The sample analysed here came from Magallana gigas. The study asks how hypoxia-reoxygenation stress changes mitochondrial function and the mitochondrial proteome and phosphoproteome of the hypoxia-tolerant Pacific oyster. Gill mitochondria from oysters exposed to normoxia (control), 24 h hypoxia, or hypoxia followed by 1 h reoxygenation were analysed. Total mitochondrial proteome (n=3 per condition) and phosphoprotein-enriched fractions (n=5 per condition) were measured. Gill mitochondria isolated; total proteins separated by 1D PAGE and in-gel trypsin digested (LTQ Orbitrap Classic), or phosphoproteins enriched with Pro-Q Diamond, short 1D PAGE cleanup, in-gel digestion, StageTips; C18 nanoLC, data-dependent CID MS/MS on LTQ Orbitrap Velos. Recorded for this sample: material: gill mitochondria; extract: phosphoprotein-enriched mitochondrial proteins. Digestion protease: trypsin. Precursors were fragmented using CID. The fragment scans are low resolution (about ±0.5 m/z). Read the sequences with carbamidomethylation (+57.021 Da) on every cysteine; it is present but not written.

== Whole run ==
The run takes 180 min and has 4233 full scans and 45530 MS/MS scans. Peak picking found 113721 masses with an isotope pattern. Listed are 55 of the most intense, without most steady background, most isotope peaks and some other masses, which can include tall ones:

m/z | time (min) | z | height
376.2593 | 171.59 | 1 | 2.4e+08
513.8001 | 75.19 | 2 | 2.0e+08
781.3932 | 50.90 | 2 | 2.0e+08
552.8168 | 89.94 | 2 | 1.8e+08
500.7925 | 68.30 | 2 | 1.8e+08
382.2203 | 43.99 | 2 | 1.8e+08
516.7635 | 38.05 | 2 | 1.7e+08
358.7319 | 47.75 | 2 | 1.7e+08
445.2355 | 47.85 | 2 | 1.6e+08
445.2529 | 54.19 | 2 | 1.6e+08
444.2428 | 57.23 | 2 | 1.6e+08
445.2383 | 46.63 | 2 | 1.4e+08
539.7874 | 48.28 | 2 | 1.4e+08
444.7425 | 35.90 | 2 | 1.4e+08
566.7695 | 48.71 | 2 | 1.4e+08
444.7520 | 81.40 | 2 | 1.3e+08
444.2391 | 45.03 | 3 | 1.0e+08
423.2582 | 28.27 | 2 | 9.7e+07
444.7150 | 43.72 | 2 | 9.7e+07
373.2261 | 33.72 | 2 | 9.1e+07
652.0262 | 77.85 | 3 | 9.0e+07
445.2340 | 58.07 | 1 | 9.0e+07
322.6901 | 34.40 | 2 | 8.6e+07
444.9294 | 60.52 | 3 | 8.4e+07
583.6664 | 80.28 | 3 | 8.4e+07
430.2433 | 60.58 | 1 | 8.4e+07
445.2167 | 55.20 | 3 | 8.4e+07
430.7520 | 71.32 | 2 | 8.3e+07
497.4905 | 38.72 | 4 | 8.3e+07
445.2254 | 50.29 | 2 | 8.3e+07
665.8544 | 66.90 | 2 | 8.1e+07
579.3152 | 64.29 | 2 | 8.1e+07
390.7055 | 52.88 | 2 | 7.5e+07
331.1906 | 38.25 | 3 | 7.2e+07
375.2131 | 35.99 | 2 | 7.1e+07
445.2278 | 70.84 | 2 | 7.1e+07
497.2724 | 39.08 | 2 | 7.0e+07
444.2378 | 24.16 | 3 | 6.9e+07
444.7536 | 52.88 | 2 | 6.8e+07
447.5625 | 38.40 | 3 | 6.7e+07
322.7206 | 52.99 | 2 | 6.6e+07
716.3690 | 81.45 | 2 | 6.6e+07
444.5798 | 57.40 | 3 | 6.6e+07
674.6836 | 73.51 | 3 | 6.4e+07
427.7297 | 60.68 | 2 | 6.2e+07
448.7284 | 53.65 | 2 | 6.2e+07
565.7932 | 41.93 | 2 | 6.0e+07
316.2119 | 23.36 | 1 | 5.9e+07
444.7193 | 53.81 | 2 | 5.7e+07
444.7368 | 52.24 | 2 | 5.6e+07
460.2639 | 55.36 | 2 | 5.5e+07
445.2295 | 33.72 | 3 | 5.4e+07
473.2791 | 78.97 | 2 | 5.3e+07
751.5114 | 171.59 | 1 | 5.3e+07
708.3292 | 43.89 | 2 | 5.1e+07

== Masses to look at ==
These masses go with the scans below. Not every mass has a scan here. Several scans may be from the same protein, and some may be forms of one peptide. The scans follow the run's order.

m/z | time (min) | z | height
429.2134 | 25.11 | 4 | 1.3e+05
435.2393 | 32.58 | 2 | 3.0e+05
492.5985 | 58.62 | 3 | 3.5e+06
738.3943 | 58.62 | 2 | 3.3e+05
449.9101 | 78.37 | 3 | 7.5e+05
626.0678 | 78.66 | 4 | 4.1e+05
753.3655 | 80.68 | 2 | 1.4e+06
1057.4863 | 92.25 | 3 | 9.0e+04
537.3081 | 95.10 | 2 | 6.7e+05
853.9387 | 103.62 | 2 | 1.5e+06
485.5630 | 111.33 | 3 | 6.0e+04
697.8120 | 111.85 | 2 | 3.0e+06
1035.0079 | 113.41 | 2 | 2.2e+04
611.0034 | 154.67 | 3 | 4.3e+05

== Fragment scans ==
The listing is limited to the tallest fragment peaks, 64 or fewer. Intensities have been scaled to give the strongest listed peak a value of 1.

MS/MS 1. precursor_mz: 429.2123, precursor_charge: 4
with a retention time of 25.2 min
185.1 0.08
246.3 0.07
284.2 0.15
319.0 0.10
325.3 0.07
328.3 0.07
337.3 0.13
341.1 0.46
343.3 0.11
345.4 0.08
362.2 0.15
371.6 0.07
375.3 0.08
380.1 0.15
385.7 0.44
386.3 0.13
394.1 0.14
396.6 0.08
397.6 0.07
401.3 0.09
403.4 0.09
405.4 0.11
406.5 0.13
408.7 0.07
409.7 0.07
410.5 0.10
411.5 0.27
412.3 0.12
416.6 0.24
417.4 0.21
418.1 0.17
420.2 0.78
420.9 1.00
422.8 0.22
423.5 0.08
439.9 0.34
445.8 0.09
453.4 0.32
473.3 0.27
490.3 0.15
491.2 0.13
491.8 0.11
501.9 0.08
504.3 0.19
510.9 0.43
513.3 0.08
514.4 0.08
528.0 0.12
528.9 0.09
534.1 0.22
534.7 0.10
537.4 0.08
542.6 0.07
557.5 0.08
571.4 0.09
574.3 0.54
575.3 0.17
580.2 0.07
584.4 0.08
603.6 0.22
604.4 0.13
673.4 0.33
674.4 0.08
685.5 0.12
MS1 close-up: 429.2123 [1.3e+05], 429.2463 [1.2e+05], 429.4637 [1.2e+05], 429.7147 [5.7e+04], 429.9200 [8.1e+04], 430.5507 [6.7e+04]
Sequence: NKHQWDSKAEDSLR [firm]
Protein: Dynamin-like GTPase OPA1, mitochondrial (A0A8W8JXI1, Magallana gigas)
Assignments:
- y9 3+, 341.1
- b3-H2O, 362.2
- y3, 375.3
- b3, 380.1
- b6 2+, 405.4
- b7-H2O 2+ or y11-H2O 3+, 439.9
- y8 2+, 453.4
- y4, 490.3
- y9-H2O 2+, 501.9
- y9 2+, 510.9

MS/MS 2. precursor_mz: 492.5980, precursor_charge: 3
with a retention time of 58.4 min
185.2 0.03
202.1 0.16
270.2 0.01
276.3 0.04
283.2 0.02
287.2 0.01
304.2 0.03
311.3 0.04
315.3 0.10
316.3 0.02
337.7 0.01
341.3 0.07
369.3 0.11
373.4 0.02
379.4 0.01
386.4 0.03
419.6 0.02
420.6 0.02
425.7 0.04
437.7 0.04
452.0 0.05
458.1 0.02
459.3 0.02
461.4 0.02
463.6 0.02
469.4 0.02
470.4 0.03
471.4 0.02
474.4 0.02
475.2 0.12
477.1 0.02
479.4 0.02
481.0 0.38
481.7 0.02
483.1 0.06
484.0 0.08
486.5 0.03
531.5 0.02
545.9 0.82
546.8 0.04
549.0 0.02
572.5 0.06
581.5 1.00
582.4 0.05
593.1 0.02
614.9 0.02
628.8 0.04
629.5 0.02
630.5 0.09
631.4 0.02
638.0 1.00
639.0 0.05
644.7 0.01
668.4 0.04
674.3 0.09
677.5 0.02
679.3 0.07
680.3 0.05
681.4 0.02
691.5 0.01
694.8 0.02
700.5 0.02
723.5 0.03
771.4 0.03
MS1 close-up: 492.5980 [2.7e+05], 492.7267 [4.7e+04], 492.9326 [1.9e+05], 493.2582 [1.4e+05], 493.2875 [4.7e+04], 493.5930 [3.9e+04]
Sequence: SNLATDELTTVRR [firm]
Protein: Dynamin-like GTPase OPA1, mitochondrial (A0A8W8JXI1, Magallana gigas)
Assignments:
- b2, 202.1
- b3, 315.3
- b4-NH3, 369.3
- b4, 386.4
- y7 2+, 437.7
- y9 2+, 545.9
- y10 2+, 581.5
- y11 2+, 638.0

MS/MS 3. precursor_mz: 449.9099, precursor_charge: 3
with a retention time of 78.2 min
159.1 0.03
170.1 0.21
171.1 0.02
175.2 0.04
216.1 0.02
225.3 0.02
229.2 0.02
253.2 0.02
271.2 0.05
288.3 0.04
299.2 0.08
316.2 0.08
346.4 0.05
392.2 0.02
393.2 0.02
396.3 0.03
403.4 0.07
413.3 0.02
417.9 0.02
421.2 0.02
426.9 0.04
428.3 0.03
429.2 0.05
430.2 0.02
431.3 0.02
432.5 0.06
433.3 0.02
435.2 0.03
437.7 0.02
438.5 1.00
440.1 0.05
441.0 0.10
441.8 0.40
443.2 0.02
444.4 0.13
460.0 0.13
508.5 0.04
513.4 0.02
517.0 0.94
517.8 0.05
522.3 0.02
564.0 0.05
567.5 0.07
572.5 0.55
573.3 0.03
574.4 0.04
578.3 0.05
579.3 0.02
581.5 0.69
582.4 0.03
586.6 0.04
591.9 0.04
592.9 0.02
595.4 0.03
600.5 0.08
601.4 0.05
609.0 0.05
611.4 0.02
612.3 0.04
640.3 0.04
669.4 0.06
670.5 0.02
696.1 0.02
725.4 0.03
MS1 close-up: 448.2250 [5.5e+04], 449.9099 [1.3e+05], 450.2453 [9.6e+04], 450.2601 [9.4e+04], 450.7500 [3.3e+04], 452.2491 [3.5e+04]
Sequence: WENLNLQFKR [firm]
Protein: ATP synthase subunit d, mitochondrial (A0A8W8MI88, Magallana gigas)
Assignments:
- y1, 175.2
- b2, 316.2
- b7-H2O 2+, 441.0
- p-H2O 3+, 444.4
- y7 2+, 460.0
- y8 2+, 517.0
- y9-H2O 2+, 572.5
- y9 2+, 581.5

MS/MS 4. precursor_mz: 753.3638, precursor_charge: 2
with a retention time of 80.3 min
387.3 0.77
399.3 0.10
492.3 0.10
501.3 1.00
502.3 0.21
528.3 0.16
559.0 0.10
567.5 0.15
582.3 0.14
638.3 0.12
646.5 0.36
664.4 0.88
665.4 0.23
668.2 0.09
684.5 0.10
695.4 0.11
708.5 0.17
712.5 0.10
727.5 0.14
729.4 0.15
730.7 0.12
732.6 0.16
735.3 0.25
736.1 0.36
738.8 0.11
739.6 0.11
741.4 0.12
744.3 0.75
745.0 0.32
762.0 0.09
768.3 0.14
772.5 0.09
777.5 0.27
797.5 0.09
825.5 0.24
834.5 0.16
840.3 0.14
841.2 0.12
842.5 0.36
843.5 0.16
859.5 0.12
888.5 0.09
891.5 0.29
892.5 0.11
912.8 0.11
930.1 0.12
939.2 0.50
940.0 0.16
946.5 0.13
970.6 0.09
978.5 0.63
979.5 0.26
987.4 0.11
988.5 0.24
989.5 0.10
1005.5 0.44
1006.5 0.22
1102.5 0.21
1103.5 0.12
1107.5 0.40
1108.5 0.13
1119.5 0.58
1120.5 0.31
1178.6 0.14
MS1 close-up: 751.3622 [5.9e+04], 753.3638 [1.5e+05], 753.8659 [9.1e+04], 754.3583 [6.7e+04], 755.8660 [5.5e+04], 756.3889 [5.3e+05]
Sequence: VDLAESNLYNPDR [firm]
Protein: Dynamin-like GTPase OPA1, mitochondrial (A0A8W8JXI1, Magallana gigas)
Assignments:
- y3, 387.3
- b4, 399.3
- y4, 501.3
- y4 isotope, 502.3
- b5, 528.3
- y11 2+, 646.5
- y5, 664.4
- y5 isotope, 665.4
- b7, 729.4
- p-H2O 2+, 744.3
- y6, 777.5
- b8-NH3, 825.5
- b8, 842.5
- b8 isotope, 843.5
- y7, 891.5
- y7 isotope, 892.5
- y8, 978.5
- y8 isotope, 979.5
- b9-NH3, 988.5
- b9-NH3 isotope, 989.5
- b9, 1005.5
- b9 isotope, 1006.5
- b10-NH3, 1102.5
- b10-NH3 isotope, 1103.5
- y9, 1107.5
- y9 isotope, 1108.5
- b10, 1119.5
- b10 isotope, 1120.5
- y10, 1178.6

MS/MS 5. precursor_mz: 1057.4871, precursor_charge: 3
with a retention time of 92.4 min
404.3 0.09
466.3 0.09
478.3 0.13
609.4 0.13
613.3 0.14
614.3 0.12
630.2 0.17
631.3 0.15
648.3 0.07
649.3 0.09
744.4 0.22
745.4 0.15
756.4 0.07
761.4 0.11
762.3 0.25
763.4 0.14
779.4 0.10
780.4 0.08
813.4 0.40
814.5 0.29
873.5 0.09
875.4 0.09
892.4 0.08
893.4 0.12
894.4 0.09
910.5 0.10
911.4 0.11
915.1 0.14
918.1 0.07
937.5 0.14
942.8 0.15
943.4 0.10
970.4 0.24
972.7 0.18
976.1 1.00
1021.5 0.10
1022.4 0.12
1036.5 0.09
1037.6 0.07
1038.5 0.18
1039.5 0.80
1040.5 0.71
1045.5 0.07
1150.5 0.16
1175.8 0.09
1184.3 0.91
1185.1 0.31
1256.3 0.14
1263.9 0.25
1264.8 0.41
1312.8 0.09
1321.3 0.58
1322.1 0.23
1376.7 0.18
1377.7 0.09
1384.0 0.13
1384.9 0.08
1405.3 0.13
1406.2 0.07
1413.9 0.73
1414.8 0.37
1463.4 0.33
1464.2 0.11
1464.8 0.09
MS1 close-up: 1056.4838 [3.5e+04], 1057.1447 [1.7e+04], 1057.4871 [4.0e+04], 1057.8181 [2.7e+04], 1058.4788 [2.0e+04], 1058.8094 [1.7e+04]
Sequence: MIVGQNCPYYDVQHNSINYNLNQPCK with an M+1 precursor [good]
Protein: Uncharacterized protein (A0A8W8JHW0, Magallana gigas)
Assignments:
- y3, 404.3
- y7, 873.5
- b15 2+, 910.5
- y15 2+, 915.1
- y16 2+, 972.7
- y24 3+, 976.1
- y8, 1036.5
- y8 isotope, 1037.6
- y9, 1150.5
- y19 2+, 1184.3
- y21 2+, 1321.3
- b23 2+, 1384.0
- y23 2+, 1413.9
- y24 2+, 1463.4
- y12, 1464.8

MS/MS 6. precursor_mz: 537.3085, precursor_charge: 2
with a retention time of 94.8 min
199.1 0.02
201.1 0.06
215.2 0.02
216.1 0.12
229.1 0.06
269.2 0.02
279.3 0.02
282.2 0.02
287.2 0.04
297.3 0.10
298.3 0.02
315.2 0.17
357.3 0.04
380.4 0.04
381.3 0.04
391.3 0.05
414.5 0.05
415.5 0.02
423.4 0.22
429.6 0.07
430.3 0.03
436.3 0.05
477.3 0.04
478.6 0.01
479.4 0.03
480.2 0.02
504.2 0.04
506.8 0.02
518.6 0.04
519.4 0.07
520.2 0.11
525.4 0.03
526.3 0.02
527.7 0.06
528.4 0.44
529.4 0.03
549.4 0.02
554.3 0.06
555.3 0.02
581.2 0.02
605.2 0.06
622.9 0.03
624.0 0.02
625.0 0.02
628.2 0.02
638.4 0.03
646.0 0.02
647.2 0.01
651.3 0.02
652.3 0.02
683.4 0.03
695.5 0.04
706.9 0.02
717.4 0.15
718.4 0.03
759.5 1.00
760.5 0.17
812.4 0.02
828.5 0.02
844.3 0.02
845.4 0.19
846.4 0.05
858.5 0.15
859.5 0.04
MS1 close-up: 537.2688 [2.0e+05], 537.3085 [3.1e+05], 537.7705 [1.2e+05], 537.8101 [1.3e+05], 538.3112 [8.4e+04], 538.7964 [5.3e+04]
Sequence: NTVPLLGFGR [firm]
Protein: Dynamin-like GTPase OPA1, mitochondrial (A0A8W8JXI1, Magallana gigas)
Assignments:
- b2-NH3, 199.1
- b2, 216.1
- a3, 287.2
- b3-H2O, 297.3
- b3, 315.2
- y7 2+, 380.4
- y4, 436.3
- b5, 525.4
- p-H2O 2+, 528.4
- b6, 638.4
- b7, 695.5
- y7, 759.5
- y7 isotope, 760.5
- y8, 858.5
- y8 isotope, 859.5

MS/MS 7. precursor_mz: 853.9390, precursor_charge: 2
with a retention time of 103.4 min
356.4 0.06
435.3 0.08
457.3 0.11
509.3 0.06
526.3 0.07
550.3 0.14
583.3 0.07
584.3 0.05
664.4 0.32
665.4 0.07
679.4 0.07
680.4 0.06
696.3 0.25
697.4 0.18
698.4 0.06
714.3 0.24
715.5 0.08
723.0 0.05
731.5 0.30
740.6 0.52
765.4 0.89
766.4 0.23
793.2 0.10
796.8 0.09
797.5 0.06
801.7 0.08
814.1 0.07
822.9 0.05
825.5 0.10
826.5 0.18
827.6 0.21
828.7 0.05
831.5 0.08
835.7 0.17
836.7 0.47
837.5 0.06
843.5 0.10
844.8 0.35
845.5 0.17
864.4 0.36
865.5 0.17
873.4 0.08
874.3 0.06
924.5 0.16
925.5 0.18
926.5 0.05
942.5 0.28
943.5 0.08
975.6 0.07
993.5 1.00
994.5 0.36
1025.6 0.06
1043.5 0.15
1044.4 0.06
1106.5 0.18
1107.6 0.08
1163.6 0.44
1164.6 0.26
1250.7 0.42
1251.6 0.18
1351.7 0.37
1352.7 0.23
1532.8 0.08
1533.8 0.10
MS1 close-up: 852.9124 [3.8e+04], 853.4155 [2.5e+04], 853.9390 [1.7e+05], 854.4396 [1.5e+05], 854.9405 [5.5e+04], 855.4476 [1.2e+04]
Sequence: NLQTSGIEVTNDFIR [firm]
Protein: Dynamin-like GTPase OPA1, mitochondrial (A0A8W8JXI1, Magallana gigas)
Assignments:
- y3, 435.3
- b4, 457.3
- b5-H2O, 526.3
- y4, 550.3
- b6-H2O, 583.3
- y5, 664.4
- y5 isotope, 665.4
- b7-H2O, 696.3
- b7, 714.3
- b7 isotope, 715.5
- y13-H2O 2+, 731.5
- y13 2+, 740.6
- y6, 765.4
- y6 isotope, 766.4
- y14 2+, 796.8
- b8-H2O, 825.5
- b8, 843.5
- p-H2O 2+, 844.8
- y7, 864.4
- y7 isotope, 865.5
- b9-H2O, 924.5
- b9-NH3, 925.5
- b9-NH3 isotope, 926.5
- b9, 942.5
- b9 isotope, 943.5
- y8-H2O, 975.6
- y8, 993.5
- y8 isotope, 994.5
- b10-H2O, 1025.6
- b10, 1043.5
- b10 isotope, 1044.4
- y9, 1106.5
- y9 isotope, 1107.6
- y10, 1163.6
- y10 isotope, 1164.6
- y11, 1250.7
- y11 isotope, 1251.6
- y12, 1351.7
- y12 isotope, 1352.7
- b14, 1532.8

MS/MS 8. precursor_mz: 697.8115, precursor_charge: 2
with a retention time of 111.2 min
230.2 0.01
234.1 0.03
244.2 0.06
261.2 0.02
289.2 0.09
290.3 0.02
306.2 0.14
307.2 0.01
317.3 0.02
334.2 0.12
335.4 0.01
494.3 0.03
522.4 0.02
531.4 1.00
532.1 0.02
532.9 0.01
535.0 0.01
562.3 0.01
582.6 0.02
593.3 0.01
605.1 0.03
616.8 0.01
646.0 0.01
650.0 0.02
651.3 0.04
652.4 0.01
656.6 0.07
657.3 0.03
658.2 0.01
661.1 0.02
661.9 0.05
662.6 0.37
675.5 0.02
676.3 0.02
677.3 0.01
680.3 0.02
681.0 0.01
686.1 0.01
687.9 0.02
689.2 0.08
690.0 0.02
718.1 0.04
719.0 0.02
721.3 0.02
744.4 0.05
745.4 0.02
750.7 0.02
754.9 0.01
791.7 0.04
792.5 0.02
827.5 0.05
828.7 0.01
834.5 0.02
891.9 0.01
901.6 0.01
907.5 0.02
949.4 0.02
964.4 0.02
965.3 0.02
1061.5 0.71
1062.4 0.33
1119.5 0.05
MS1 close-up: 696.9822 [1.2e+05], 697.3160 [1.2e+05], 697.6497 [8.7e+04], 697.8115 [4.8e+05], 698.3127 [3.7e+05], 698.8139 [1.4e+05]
Sequence: WFPGYSYGFDR [firm]
Protein: ATP synthase subunit d, mitochondrial (A0A8W8MI88, Magallana gigas)
Assignments:
- a2, 306.2
- b2, 334.2
- y4, 494.3
- y9 2+, 531.4
- y10 2+, 605.1
- b5, 651.3
- b5 isotope, 652.4
- b6-NH3, 721.3
- y6, 744.4
- y6 isotope, 745.4
- y9, 1061.5
- y9 isotope, 1062.4

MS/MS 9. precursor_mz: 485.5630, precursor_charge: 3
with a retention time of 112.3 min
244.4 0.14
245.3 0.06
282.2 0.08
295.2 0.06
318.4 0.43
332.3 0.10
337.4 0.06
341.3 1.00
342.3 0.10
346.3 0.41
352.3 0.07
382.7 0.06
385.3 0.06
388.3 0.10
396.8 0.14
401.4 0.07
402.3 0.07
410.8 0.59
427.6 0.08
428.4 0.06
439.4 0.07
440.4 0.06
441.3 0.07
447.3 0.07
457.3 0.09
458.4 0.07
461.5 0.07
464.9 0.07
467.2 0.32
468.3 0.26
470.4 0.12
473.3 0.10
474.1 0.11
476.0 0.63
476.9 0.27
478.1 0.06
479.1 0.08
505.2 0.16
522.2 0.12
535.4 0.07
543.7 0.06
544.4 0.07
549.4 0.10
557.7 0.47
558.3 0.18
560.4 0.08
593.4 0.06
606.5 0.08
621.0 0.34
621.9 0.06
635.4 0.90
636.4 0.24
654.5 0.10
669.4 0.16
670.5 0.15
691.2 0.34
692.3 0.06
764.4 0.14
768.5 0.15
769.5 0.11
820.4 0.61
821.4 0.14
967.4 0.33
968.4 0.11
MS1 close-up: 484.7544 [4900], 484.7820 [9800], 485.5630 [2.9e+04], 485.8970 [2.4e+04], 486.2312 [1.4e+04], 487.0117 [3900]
Sequence: FNNEWEFFPPK [firm]
Protein: ATP synthase subunit d, mitochondrial (A0A8W8MI88, Magallana gigas)
Assignments:
- y5 2+, 318.4
- y3, 341.3
- b5 2+, 346.3
- y6 2+, 382.7
- b6 2+, 410.8
- y4-H2O, 470.4
- y7 2+, 476.0
- b4, 505.2
- b8 2+, 557.7
- b9 2+, 606.5
- y5, 635.4
- y5 isotope, 636.4
- y10 2+, 654.5
- b5, 691.2
- b5 isotope, 692.3
- y6, 764.4
- b6, 820.4
- b6 isotope, 821.4
- b7, 967.4
- b7 isotope, 968.4

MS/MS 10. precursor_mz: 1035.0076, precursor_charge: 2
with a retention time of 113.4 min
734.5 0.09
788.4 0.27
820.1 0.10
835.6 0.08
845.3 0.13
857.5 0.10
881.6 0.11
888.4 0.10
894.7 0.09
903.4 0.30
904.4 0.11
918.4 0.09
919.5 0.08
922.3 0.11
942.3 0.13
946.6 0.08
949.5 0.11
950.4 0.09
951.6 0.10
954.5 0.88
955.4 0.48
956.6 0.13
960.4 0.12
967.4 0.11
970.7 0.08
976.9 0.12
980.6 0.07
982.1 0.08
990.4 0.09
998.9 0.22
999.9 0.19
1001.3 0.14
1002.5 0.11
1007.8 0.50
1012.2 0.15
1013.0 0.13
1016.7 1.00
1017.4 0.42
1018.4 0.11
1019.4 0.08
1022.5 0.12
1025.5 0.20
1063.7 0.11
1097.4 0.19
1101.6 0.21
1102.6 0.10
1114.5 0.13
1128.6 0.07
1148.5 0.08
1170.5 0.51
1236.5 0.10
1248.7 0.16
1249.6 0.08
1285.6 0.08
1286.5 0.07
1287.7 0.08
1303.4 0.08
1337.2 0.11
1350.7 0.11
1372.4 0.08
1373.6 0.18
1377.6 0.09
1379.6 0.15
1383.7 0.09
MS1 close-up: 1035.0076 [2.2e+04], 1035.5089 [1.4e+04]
Sequence: FNNEWEFFPPKEISQR with an M+1 precursor [fair]
Protein: ATP synthase subunit d, mitochondrial (A0A8W8MI88, Magallana gigas), if the peptide is right
Assignments:
- b6, 820.1
- y7, 857.5
- y8, 954.5
- y8 isotope, 955.4
- b7, 967.4
- p-H2O 2+, 1025.5
- b8-NH3, 1097.4
- y9, 1101.6
- y9 isotope, 1102.6
- b8, 1114.5
- y10, 1248.7
- y10 isotope, 1249.6
- y11, 1377.6

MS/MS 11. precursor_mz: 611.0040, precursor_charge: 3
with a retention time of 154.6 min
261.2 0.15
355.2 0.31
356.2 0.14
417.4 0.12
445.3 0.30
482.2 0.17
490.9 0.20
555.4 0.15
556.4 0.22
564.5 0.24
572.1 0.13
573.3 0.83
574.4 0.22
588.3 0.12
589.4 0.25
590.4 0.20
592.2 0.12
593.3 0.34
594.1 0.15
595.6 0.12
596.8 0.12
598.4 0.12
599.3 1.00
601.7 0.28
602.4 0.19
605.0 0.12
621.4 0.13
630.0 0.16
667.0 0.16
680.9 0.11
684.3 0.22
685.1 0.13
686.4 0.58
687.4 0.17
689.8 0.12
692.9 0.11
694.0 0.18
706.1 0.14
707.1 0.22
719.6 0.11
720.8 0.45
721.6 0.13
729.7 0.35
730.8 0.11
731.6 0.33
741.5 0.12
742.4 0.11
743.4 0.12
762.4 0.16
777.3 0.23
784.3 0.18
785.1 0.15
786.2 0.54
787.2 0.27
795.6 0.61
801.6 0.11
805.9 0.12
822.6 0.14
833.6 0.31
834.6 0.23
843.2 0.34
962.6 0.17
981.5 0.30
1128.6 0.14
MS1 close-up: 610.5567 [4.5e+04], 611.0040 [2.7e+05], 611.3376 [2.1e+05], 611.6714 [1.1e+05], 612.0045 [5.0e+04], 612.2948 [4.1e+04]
Sequence: QIQEKLEEFIQALNK [firm]
Protein: Dynamin-like GTPase OPA1, mitochondrial (A0A8W8JXI1, Magallana gigas)
Assignments:
- y2, 261.2
- y7 2+, 417.4
- y4, 445.3
- b8-H2O 2+, 490.9
- y5-H2O, 555.4
- y5-NH3, 556.4
- b9-H2O 2+, 564.5
- y5, 573.3
- y5 isotope, 574.4
- p-H2O 3+, 605.0
- b10 2+, 630.0
- y11 2+, 667.0
- y6, 686.4
- y6 isotope, 687.4
- b11 2+, 694.0
- b12 2+, 729.7
- y12 2+, 731.6
- b13 2+, 786.2
- y13 2+, 795.6
- y7, 833.6
- b14 2+, 843.2
- y8, 962.6

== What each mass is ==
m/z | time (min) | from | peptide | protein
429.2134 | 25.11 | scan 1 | NKHQWDSKAEDSLR | Dynamin-like GTPase OPA1, mitochondrial (A0A8W8JXI1)
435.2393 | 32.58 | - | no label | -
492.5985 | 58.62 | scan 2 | SNLATDELTTVRR | Dynamin-like GTPase OPA1, mitochondrial (A0A8W8JXI1)
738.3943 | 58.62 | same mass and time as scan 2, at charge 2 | SNLATDELTTVRR | Dynamin-like GTPase OPA1, mitochondrial (A0A8W8JXI1)
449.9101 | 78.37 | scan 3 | WENLNLQFKR | ATP synthase subunit d, mitochondrial (A0A8W8MI88)
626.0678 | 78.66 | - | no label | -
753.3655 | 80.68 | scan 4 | VDLAESNLYNPDR | Dynamin-like GTPase OPA1, mitochondrial (A0A8W8JXI1)
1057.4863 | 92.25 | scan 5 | MIVGQNCPYYDVQHNSINYNLNQPCK with an M+1 precursor | Uncharacterized protein (A0A8W8JHW0)
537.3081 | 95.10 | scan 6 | NTVPLLGFGR | Dynamin-like GTPase OPA1, mitochondrial (A0A8W8JXI1)
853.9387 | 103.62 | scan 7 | NLQTSGIEVTNDFIR | Dynamin-like GTPase OPA1, mitochondrial (A0A8W8JXI1)
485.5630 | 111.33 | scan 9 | FNNEWEFFPPK | ATP synthase subunit d, mitochondrial (A0A8W8MI88)
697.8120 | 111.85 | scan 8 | WFPGYSYGFDR | ATP synthase subunit d, mitochondrial (A0A8W8MI88)
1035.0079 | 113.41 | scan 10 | FNNEWEFFPPKEISQR with an M+1 precursor (uncertain) | ATP synthase subunit d, mitochondrial (A0A8W8MI88), if the peptide is right
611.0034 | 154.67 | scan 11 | QIQEKLEEFIQALNK | Dynamin-like GTPase OPA1, mitochondrial (A0A8W8JXI1)

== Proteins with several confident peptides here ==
- Scans 1, 2, 4, 6, 7 and 11: 6 peptides of Dynamin-like GTPase OPA1, mitochondrial (A0A8W8JXI1, Magallana gigas). These scans cover residues 209-218, 488-500, 730-743, 827-854 and 964-978 of its 980 residues.
- Scans 3, 8 and 9: 3 peptides of ATP synthase subunit d, mitochondrial (A0A8W8MI88, Magallana gigas). These scans cover residues 186-196, 206-216 and 222-231 of its 245 residues. Scan 10 may belong here too.